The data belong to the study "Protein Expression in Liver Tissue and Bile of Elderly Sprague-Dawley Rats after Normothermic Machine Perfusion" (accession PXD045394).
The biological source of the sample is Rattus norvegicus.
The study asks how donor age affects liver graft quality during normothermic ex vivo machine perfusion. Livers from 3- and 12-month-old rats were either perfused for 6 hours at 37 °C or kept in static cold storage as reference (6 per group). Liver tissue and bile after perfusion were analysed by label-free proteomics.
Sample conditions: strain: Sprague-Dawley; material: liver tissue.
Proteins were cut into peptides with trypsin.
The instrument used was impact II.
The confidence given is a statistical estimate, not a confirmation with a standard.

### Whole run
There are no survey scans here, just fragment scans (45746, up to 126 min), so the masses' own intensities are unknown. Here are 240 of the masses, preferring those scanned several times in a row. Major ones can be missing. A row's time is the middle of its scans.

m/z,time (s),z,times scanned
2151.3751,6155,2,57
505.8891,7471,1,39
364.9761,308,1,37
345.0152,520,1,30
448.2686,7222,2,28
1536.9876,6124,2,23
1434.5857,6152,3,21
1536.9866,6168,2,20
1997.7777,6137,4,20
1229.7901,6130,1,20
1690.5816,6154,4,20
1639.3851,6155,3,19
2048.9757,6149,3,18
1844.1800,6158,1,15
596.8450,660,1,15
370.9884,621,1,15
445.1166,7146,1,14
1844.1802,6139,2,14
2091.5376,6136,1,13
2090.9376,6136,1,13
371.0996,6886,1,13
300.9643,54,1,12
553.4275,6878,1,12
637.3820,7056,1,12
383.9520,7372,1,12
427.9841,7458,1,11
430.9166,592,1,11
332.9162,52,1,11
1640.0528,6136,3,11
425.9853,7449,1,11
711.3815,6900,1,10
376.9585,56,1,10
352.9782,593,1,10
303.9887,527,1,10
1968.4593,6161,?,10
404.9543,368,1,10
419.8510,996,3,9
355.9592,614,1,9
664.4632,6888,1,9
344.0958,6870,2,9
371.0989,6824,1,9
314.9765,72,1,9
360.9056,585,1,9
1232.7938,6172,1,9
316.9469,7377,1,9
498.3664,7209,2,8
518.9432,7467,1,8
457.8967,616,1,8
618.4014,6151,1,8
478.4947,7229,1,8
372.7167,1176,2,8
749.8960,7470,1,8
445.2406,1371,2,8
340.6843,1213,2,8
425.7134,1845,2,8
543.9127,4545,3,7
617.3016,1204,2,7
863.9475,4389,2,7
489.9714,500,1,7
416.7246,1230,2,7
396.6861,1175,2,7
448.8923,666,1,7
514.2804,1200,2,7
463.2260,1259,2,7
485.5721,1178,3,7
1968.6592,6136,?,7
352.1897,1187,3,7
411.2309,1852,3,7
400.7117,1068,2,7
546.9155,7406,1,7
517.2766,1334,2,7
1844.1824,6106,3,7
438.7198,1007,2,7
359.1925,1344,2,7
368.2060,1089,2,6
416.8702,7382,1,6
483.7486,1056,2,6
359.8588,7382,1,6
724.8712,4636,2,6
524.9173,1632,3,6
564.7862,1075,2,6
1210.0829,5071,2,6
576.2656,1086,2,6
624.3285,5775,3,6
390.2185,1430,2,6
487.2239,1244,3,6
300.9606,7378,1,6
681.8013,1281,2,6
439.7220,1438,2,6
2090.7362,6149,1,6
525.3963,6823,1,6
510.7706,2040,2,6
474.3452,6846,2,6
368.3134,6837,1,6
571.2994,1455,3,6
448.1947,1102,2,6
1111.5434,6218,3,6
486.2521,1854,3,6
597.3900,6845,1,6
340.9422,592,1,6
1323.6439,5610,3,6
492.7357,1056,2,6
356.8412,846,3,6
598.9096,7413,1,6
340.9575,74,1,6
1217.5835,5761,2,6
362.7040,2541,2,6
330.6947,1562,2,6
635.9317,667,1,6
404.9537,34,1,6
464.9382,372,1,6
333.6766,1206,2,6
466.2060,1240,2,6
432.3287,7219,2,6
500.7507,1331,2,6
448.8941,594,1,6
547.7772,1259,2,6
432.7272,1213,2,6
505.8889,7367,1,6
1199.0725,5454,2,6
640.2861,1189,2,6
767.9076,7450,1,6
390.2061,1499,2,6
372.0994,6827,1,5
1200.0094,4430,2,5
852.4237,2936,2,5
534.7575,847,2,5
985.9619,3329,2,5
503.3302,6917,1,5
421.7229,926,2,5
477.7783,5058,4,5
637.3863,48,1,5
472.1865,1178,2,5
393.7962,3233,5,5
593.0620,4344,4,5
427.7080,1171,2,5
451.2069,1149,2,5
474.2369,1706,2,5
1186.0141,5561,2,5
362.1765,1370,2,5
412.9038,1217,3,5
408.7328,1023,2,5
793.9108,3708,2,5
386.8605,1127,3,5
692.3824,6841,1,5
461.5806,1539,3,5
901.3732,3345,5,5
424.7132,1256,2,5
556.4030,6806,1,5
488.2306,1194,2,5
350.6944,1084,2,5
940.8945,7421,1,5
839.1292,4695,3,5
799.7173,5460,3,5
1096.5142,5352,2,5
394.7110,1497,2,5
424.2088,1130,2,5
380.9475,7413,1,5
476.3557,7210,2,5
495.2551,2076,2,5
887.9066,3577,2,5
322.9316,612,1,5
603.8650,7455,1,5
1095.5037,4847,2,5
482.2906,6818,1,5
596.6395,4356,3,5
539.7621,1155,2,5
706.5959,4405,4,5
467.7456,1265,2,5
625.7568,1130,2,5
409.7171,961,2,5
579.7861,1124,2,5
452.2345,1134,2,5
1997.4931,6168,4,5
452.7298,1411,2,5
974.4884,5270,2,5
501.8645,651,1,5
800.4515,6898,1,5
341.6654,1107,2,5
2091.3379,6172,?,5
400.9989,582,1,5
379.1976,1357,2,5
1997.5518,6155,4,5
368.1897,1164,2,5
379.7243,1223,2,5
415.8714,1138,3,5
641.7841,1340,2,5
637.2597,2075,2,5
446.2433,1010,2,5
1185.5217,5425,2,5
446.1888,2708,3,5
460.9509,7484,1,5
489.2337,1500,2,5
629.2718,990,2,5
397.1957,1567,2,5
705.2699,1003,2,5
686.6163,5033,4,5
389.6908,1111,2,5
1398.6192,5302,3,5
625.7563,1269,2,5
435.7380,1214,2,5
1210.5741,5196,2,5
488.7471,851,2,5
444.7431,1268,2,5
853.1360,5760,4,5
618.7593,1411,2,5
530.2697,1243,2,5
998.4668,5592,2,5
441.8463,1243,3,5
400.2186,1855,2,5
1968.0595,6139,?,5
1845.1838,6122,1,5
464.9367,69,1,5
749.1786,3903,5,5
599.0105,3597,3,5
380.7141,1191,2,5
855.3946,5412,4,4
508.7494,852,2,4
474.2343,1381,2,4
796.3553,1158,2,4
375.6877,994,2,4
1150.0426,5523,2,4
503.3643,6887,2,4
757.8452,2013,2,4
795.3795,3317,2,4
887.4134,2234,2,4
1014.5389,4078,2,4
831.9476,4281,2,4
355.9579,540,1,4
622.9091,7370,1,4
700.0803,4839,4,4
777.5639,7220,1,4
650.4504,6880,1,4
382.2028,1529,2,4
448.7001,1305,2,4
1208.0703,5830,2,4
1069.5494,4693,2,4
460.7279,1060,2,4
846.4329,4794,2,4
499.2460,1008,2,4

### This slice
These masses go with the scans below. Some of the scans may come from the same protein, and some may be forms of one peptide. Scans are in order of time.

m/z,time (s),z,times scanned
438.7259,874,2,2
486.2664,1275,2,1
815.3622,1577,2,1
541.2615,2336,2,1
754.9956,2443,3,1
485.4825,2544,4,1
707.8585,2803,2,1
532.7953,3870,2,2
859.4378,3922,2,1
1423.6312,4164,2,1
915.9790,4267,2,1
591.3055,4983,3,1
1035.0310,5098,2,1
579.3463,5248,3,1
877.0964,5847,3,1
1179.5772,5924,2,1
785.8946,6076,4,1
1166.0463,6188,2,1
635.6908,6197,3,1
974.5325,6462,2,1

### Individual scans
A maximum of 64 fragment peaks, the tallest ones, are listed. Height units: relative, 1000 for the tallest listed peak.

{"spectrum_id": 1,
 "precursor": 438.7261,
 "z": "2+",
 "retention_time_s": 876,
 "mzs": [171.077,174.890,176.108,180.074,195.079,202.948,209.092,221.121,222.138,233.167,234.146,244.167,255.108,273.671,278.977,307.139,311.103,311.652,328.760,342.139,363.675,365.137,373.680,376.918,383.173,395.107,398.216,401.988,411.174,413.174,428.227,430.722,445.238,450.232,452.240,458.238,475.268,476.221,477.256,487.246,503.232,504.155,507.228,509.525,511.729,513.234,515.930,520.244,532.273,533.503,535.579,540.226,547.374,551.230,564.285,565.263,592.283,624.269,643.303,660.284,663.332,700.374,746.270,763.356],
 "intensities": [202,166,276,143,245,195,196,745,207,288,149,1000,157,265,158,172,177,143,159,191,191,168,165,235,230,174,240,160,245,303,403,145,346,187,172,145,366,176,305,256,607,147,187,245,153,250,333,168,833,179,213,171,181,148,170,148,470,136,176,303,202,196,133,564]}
Ions assigned: [(234.146, "y2"), (445.238, "y4"), (532.273, "y5"), (643.303, "b7")]
Hits:
1) AATTSNPSK (0.80)
From: Cysteine and glycine-rich protein 3 (Csrp3, P50463), if the peptide is right

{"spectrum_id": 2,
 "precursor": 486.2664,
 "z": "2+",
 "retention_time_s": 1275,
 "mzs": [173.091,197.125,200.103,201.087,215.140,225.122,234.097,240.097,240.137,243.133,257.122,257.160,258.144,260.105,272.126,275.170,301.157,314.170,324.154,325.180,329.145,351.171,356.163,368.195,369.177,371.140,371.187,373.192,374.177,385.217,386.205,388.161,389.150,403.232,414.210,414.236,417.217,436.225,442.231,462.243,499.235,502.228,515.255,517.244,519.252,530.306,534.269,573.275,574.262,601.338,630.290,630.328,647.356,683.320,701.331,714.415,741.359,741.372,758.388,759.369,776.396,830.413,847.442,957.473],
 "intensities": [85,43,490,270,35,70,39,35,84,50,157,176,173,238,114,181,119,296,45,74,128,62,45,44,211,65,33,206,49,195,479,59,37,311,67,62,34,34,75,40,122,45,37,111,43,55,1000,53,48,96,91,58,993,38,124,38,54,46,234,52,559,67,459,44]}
Ions assigned: [(417.217, "y3"), (530.306, "y4"), (601.338, "y5"), (714.415, "y6"), (371.187, "b3"), (442.231, "b4"), (240.097, "b2-H2O")]
Hits:
1) QEIALQNR (0.35)
From: Methylcrotonoyl-CoA carboxylase beta chain, mitochondrial (Mccc2, Q5XIT9), if the peptide is right

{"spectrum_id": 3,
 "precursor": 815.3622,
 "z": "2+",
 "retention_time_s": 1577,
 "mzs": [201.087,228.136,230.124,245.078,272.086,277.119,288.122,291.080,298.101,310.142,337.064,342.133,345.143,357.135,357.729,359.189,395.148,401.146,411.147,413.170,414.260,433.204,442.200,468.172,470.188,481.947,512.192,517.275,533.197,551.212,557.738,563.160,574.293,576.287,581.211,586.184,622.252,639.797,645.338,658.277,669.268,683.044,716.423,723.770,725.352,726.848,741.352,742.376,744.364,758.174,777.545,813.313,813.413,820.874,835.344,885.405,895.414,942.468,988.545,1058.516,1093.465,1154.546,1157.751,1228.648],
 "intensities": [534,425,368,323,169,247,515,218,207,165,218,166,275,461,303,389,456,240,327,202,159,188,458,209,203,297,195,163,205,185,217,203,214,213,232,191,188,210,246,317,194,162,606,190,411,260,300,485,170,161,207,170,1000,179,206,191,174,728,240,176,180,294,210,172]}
Ions assigned: [(517.275, "y5"), (574.293, "y6"), (645.338, "y7"), (742.376, "y8"), (813.413, "y9"), (942.468, "y10"), (1154.546, "y12"), (725.352, "y8-NH3"), (401.146, "b4-H2O"), (288.122, "int(AES)"), (345.143, "int(AESG)"), (413.170, "int(PDEA)")]
Hits:
1) MAESGPDEAPAGEAAAR (0.90)
From: Oxidation resistance protein 1 (Oxr1, Q4V8B0)

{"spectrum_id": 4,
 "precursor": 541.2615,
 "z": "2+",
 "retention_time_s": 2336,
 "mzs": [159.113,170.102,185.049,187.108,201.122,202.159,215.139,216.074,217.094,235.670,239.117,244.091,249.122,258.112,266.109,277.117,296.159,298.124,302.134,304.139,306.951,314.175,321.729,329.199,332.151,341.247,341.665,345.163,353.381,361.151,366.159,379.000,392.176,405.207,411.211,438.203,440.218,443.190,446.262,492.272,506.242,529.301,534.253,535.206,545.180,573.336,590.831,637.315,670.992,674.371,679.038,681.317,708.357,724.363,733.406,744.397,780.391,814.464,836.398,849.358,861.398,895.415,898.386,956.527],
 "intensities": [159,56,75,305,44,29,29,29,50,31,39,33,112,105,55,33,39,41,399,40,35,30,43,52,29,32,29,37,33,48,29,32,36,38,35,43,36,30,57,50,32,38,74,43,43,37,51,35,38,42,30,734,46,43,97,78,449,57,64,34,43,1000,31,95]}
Ions assigned: [(405.207, "y3"), (534.253, "y4"), (681.317, "y5"), (780.391, "y6"), (895.415, "y7"), (187.108, "b2"), (302.134, "b3"), (159.113, "a2"), (249.122, "int(FE-CO)"), (277.117, "int(FE)")]
Hits:
1) SVDVFEETR (0.98)
From: Homogentisate 1,2-dioxygenase (Hgd, A6IR88)

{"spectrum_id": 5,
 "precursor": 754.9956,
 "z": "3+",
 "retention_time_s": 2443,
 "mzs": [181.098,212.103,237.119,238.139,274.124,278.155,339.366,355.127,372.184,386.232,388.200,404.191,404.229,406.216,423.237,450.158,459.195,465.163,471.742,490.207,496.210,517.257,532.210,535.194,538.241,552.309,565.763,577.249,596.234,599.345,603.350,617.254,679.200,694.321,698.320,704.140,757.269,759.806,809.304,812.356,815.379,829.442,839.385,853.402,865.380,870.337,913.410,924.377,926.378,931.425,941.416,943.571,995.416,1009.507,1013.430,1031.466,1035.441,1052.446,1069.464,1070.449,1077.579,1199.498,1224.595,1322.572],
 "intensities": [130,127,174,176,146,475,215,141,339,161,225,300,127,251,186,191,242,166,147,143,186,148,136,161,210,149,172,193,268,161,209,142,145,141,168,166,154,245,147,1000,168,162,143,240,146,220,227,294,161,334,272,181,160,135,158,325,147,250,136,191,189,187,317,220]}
Ions assigned: [(278.155, "y2"), (406.216, "y3"), (698.320, "y5"), (812.356, "y6"), (941.416, "y7"), (1069.464, "y8"), (1031.466, "b11"), (1322.572, "b13"), (388.200, "y3-H2O"), (924.377, "y7-NH3"), (1052.446, "y8-NH3")]
Hits:
1) LGTQPDSGSSTYQENYEQMK (0.90)
From: Methylcrotonoyl-CoA carboxylase beta chain, mitochondrial (Mccc2, Q5XIT9)

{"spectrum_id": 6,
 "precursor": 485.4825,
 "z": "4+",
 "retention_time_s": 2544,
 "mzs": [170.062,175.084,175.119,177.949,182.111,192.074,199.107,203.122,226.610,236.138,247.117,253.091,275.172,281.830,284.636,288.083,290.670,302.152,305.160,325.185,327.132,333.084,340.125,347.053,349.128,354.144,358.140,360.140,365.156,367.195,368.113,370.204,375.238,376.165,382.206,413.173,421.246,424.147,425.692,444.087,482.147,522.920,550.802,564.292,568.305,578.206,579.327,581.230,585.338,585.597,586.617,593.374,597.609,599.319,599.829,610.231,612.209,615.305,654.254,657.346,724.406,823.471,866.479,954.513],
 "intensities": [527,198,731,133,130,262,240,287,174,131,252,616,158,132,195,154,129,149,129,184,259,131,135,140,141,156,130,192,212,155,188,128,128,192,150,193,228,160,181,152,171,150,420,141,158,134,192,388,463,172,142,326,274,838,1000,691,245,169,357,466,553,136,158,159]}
Ions assigned: nothing assigned
Hits: unassigned

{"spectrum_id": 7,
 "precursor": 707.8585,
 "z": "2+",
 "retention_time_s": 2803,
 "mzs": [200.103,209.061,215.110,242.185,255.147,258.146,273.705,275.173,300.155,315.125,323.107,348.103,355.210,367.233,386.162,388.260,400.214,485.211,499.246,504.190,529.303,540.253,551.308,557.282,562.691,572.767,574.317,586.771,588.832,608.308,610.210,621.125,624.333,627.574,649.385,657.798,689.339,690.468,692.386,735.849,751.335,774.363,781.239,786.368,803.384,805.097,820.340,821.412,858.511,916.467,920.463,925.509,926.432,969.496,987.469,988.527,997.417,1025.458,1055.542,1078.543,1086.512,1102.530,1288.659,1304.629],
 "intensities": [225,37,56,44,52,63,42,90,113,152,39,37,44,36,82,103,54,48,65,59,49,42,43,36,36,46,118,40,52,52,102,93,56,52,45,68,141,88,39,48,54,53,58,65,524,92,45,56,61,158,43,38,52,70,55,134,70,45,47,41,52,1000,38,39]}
Ions assigned: [(275.173, "y2"), (388.260, "y3"), (574.317, "y5"), (689.339, "y6"), (803.384, "y7"), (916.467, "y8"), (1102.530, "y10"), (608.308, "y11²⁺"), (200.103, "b3"), (499.246, "b6"), (258.146, "y2-NH3"), (557.282, "y5-NH3"), (786.368, "y7-NH3"), (969.496, "y9-H2O"), (300.155, "int(AID)")]
Hits:
1) GAAIDALNDGELQK (0.99)
From: Hsc70-interacting protein (St13, P50503)

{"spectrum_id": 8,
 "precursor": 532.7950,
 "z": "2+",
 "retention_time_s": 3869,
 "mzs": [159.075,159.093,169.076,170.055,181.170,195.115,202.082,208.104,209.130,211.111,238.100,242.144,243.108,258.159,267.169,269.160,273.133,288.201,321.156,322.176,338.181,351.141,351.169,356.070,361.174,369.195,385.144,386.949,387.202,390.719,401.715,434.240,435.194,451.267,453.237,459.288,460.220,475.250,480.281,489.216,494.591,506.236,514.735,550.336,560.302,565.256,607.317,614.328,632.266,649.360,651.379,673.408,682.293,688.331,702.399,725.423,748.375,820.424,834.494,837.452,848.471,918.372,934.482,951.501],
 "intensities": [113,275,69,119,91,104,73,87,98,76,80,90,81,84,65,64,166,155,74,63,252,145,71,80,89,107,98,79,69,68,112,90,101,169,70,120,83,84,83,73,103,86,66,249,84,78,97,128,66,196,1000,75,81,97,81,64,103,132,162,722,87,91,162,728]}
Ions assigned: [(338.181, "y2"), (451.267, "y3"), (550.336, "y4"), (651.379, "y5"), (837.452, "y6"), (951.501, "y7"), (614.328, "b5"), (321.156, "y2-NH3"), (434.240, "y3-NH3"), (820.424, "y6-NH3"), (934.482, "y7-NH3"), (387.202, "int(WTV)"), (159.093, "imm W")]
Hits:
1) INWTVLYR (0.99)
From: Large ribosomal subunit protein eL24 (Rpl24, P83732)

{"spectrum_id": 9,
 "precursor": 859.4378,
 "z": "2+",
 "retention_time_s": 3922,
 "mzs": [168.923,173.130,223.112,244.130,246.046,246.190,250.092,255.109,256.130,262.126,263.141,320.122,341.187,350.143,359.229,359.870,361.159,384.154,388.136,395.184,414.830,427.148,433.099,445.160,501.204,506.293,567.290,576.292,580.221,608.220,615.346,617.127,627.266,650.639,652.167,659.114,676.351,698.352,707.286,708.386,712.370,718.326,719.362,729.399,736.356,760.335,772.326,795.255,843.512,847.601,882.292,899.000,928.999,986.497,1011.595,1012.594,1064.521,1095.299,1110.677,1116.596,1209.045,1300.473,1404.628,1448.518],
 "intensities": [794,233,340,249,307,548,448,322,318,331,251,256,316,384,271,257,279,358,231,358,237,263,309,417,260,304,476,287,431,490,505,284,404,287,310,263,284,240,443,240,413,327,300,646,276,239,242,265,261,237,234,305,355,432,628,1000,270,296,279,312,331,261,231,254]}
Ions assigned: [(843.512, "y9"), (1011.595, "y11"), (506.293, "y11²⁺"), (1110.677, "y12"), (608.220, "b5"), (707.286, "b6"), (580.221, "a5")]
Hits:
1) YGEEEVPAGGIITGIGR (0.50)
From: Methylcrotonoyl-CoA carboxylase beta chain, mitochondrial (Mccc2, Q5XIT9), if the peptide is right

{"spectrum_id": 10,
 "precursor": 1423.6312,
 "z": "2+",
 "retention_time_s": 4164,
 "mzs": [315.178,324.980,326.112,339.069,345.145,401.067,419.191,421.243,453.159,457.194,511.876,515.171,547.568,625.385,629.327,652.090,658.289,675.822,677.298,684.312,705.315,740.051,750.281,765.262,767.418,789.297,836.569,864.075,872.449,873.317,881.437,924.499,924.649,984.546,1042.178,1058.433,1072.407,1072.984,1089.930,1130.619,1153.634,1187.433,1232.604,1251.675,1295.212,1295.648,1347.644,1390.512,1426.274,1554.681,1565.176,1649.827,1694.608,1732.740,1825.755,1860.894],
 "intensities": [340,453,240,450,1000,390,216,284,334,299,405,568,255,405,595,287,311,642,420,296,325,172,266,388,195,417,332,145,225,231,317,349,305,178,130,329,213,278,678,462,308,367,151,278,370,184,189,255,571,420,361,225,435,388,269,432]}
Ions assigned: nothing assigned
Hits: not identified

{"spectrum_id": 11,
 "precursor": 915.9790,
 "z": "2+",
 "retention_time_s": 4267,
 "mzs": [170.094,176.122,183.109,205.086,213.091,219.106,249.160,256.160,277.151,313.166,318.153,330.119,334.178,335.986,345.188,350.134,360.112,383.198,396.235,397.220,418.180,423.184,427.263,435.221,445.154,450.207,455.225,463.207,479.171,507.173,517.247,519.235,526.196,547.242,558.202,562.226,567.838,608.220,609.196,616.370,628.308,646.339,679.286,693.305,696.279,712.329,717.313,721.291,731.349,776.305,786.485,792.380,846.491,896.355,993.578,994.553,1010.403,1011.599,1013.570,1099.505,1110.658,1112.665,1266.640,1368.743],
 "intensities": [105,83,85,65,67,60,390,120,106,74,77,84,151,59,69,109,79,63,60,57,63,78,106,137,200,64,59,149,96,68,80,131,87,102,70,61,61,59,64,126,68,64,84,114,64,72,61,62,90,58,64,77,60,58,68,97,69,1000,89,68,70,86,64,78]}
Ions assigned: [(616.370, "y6"), (786.485, "y8"), (1011.599, "y11"), (1110.658, "y12"), (1368.743, "y14"), (277.151, "b2"), (334.178, "b3"), (721.291, "b6"), (993.578, "y11-H2O"), (994.553, "y11-NH3"), (249.160, "a2"), (693.305, "a6"), (350.134, "int(YGE)"), (445.154, "int(GEEE)")]
Hits:
1) LYGEEEVPAGGIITGIGR (0.90)
From: Methylcrotonoyl-CoA carboxylase beta chain, mitochondrial (Mccc2, Q5XIT9)

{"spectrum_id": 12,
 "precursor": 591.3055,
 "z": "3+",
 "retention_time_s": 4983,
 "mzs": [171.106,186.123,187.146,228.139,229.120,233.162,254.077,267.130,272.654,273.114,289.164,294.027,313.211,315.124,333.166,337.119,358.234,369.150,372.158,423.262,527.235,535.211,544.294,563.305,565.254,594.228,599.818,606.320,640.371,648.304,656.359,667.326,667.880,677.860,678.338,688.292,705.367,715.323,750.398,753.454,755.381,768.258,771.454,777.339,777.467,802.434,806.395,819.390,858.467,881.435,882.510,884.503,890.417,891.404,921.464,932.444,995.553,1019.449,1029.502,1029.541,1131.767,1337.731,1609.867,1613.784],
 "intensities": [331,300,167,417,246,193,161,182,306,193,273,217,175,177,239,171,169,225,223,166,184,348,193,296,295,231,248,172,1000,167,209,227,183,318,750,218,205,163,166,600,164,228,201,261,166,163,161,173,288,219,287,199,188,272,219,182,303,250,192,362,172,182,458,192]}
Ions assigned: [(289.164, "y2"), (648.304, "y5"), (890.417, "y7"), (1019.449, "y8"), (640.371, "b5"), (753.454, "b6"), (882.510, "b7")]
Hits:
1) (carb)-IRVDILENQLMDNR (0.25)
From: Glutathione S-transferase Mu 7 (Gstm7, P08009), if the peptide is right

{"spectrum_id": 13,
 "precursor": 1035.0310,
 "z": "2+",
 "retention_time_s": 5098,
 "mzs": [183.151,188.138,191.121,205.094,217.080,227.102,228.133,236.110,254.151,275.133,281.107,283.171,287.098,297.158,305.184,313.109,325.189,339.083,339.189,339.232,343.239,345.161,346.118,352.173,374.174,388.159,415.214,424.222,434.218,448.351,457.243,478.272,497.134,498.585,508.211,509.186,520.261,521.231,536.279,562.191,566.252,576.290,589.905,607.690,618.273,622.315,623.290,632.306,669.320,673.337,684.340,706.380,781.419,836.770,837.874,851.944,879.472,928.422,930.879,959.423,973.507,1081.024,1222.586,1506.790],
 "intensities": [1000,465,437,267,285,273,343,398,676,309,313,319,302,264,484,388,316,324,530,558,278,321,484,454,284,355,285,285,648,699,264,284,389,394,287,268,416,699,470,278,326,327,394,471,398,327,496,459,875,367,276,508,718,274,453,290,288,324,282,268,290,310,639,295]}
Ions assigned: [(434.218, "y4"), (1222.586, "y12"), (205.094, "b2")]
Hits:
1) FGYPVGIIGNNGVLFSESAK (0.75)
From: Methylcrotonoyl-CoA carboxylase beta chain, mitochondrial (Mccc2, Q5XIT9), if the peptide is right

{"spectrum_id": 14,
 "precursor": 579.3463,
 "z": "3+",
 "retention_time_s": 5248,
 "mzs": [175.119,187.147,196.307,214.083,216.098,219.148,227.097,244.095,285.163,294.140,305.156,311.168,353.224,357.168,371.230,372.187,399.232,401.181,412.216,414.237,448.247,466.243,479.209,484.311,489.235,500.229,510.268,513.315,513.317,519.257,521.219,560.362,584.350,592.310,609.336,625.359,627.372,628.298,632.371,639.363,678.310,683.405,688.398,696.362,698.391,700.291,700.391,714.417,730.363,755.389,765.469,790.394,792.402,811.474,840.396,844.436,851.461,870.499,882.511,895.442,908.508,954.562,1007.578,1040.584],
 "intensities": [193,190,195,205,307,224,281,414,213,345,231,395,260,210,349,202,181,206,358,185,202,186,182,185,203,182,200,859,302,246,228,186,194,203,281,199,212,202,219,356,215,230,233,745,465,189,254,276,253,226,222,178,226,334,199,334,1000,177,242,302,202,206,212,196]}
Ions assigned: [(175.119, "y1"), (513.315, "y4"), (584.350, "y5"), (698.391, "y6"), (811.474, "y7"), (882.511, "y8"), (1040.584, "y10"), (399.232, "y3-NH3")]
Hits:
1) LVLGLSISAALNAPIQR (0.90)
From: Methylcrotonoyl-CoA carboxylase beta chain, mitochondrial (Mccc2, Q5XIT9)

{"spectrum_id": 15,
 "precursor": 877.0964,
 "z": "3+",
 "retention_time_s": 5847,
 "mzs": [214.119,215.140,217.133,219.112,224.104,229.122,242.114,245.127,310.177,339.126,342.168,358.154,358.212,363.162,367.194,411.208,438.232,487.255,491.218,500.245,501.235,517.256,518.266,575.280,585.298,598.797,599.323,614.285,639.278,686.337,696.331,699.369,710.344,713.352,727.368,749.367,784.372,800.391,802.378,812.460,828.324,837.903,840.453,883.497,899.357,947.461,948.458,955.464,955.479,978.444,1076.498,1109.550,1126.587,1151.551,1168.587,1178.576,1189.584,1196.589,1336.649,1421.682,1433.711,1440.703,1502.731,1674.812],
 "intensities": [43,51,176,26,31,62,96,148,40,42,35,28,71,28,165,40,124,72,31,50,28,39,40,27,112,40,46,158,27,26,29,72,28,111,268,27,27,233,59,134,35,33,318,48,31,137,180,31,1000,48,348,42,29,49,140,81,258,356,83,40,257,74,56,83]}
Ions assigned: [(310.177, "y2"), (367.194, "y3"), (438.232, "y4"), (585.298, "y5"), (713.352, "y6"), (800.391, "y7"), (947.461, "y8"), (1076.498, "y9"), (1189.584, "y10"), (1336.649, "y11"), (1433.711, "y12"), (1674.812, "y15"), (837.903, "y15²⁺"), (500.245, "b4"), (614.285, "b5"), (727.368, "b6"), (840.453, "b7"), (955.479, "b8"), (1109.550, "b10"), (1196.589, "b11"), (598.797, "b11²⁺"), (1440.703, "b13"), (696.331, "y6-NH3"), (1502.731, "y13-H2O"), (242.114, "b4-NH3²⁺"), (710.344, "b6-NH3"), (1178.576, "b11-H2O"), (1151.551, "b21-H2O²⁺"), (812.460, "a7"), (1168.587, "a11"), (217.133, "int(PF-CO)"), (219.112, "int(FA)"), (245.127, "int(PF)"), (358.212, "int(PFL)"), (363.162, "int(FSQ)"), (487.255, "int(PFLE)")]
Hits:
1) DRIDNLIDPGSPFLEFSQFAGYK (0.99)
From: Methylcrotonoyl-CoA carboxylase beta chain, mitochondrial (Mccc2, Q5XIT9)

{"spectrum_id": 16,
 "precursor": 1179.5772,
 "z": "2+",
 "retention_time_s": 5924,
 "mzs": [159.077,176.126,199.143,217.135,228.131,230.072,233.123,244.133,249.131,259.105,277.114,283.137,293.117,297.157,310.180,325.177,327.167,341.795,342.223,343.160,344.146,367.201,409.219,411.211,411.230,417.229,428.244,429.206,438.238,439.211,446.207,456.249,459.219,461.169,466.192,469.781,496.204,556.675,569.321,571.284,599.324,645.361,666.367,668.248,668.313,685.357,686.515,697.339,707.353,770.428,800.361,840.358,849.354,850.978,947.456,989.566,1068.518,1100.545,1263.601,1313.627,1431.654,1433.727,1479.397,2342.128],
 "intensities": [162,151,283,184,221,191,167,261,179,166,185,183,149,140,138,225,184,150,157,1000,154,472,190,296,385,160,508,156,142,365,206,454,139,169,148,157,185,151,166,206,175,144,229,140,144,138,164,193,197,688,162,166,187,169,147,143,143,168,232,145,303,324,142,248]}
Against scan 15, the neutral mass is about 271.13 Da lighter. Shared peaks include scan 15's y2, y3, y4, y8 and y12. Moved by the same mass: that scan's b5 to 343.160 (b3 here), b6 to 456.249 (b4 here), b7 to 569.321 (b5 here).
Ions assigned: [(310.180, "y2"), (367.201, "y3"), (438.238, "y4"), (947.456, "y8"), (1433.727, "y12"), (343.160, "b3"), (456.249, "b4"), (569.321, "b5"), (439.211, "b4-NH3"), (599.324, "int(PGSPFL)")]
Hits:
1) IDNLIDPGSPFLEFSQFAGYK (0.90)
From: Methylcrotonoyl-CoA carboxylase beta chain, mitochondrial (Mccc2, Q5XIT9)

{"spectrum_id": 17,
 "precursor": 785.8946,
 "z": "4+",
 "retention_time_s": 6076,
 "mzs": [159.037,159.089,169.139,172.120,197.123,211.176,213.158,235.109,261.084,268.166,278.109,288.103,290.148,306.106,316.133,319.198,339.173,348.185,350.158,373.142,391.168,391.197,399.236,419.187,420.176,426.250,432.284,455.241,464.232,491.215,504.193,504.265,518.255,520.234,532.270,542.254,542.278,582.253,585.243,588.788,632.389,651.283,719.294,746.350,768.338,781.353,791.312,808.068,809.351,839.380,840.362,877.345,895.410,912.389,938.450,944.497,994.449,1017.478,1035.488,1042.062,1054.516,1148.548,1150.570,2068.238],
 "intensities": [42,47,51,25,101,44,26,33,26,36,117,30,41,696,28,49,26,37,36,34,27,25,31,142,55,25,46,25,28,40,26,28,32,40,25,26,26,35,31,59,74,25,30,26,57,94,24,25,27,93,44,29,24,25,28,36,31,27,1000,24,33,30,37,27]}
Ions assigned: [(319.198, "y3"), (432.284, "y4"), (632.389, "y6"), (278.109, "b2"), (391.197, "b3"), (520.234, "b4"), (781.353, "b6"), (912.389, "b7"), (261.084, "b2-NH3"), (994.449, "b8-NH3")]
Hits:
1) YNLENFMVINAVAFDHADPSIFTVLTAK (0.90)
From: Homogentisate 1,2-dioxygenase (Hgd, A6IR88)

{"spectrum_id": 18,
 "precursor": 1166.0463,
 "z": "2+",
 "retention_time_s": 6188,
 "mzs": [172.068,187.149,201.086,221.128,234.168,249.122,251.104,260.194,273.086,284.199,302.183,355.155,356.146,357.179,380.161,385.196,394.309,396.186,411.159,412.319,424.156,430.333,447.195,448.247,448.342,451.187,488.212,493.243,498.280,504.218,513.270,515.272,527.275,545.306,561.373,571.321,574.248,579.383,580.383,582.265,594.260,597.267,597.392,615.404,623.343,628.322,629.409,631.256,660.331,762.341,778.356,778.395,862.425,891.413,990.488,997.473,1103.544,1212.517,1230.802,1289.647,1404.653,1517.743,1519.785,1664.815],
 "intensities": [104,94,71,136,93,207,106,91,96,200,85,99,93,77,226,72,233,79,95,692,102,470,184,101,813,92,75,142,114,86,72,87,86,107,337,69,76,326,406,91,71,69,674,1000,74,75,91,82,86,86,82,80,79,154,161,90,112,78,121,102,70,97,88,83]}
Ions assigned: [(448.247, "y4"), (891.413, "y8"), (990.488, "y9"), (1103.544, "y10"), (1289.647, "y11"), (1404.653, "y12"), (1517.743, "y13"), (1664.815, "y14"), (249.122, "b2"), (380.161, "b3"), (221.128, "a2")]
Hits:
1) TFMASEFLDWLVQEGEATTR (0.90)
From: DEP domain containing MTOR-interacting protein (Deptor, F1M8Y4)

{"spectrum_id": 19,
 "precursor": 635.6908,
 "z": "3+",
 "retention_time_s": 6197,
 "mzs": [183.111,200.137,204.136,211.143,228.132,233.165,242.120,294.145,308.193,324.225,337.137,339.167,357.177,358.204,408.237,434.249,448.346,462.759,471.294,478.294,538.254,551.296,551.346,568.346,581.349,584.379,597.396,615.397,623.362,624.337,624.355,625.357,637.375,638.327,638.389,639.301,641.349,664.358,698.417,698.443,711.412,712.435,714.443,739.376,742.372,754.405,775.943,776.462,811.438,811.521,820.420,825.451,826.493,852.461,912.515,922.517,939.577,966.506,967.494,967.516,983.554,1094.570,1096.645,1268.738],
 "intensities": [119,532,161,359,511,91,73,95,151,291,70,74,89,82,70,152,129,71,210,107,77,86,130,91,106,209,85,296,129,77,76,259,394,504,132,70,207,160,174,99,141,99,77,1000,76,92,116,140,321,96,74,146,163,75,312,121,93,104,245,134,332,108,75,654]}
Ions assigned: [(204.136, "y2"), (434.249, "y4"), (638.327, "y6"), (739.376, "y7"), (852.461, "y8"), (966.506, "y9"), (1094.570, "y10"), (228.132, "b2"), (551.346, "b5"), (698.417, "b6"), (811.521, "b7"), (939.577, "b8"), (200.137, "a2"), (324.225, "int(IPL)"), (471.294, "int(PLLF)"), (584.379, "int(PLLFL)"), (712.435, "int(PLLFLQ)")]
Hits:
1) NIPLLFLQNITGFMVGK (0.99)
From: Methylcrotonoyl-CoA carboxylase beta chain, mitochondrial (Mccc2, Q5XIT9)

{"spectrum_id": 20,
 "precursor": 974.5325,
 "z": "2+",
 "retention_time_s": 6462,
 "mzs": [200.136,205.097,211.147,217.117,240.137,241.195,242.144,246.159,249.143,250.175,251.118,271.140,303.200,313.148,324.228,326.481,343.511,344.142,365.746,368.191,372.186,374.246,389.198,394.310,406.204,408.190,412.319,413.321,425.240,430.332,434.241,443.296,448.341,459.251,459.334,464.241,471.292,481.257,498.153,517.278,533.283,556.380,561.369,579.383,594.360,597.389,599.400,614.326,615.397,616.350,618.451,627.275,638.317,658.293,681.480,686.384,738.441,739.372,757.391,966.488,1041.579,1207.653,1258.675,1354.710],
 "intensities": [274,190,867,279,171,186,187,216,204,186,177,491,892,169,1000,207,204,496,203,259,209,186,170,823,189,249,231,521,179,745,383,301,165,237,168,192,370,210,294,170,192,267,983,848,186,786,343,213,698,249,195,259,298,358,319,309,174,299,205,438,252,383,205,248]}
Ions assigned: [(303.200, "y3"), (434.241, "y4"), (739.372, "y7"), (1207.653, "y11"), (1354.710, "y12"), (271.140, "b2"), (368.191, "b3"), (594.360, "b5")]
Hits:
1) (carb)-NIPLLFLQNITGFMVGK (0.35)
From: Methylcrotonoyl-CoA carboxylase beta chain, mitochondrial (Mccc2, Q5XIT9), if the peptide is right

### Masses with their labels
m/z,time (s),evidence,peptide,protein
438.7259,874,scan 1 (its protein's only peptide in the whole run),AATTSNPSK (uncertain),"Csrp3, if the peptide is right (rests on one peptide)"
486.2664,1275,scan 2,QEIALQNR (only a guess),"Mccc2, if the peptide is right"
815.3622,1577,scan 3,MAESGPDEAPAGEAAAR,Oxr1
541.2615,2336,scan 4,SVDVFEETR,Hgd
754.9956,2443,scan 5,LGTQPDSGSSTYQENYEQMK,Mccc2
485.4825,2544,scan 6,unlabelled,-
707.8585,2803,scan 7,GAAIDALNDGELQK,St13
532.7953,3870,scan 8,INWTVLYR,Rpl24
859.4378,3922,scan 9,YGEEEVPAGGIITGIGR (only a guess),"Mccc2, if the peptide is right"
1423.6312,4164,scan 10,unlabelled,-
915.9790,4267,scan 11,LYGEEEVPAGGIITGIGR,Mccc2
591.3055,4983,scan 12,(carb)-IRVDILENQLMDNR (only a guess),"Gstm7, if the peptide is right"
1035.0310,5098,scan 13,FGYPVGIIGNNGVLFSESAK (uncertain),"Mccc2, if the peptide is right"
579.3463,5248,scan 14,LVLGLSISAALNAPIQR,Mccc2
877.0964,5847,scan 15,DRIDNLIDPGSPFLEFSQFAGYK,Mccc2
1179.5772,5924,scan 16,IDNLIDPGSPFLEFSQFAGYK,Mccc2
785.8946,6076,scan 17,YNLENFMVINAVAFDHADPSIFTVLTAK,Hgd
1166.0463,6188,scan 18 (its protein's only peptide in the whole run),TFMASEFLDWLVQEGEATTR,Deptor (rests on one peptide)
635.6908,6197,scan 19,NIPLLFLQNITGFMVGK,Mccc2
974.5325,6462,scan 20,(carb)-NIPLLFLQNITGFMVGK (only a guess),"Mccc2, if the peptide is right"

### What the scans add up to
- Scans 4 and 17: 2 peptides of Homogentisate 1,2-dioxygenase (Hgd, A6IR88). These scans cover residues 189-197 and 277-304 of its 445 residues.
- Scans 5, 11, 14, 15, 16 and 19: 6 peptides of Methylcrotonoyl-CoA carboxylase beta chain, mitochondrial (Mccc2, Q5XIT9). These scans cover residues 31-50, 85-125, 395-411 and 539-555 of its 563 residues. Scans 2, 9, 13 and 20 may belong here too.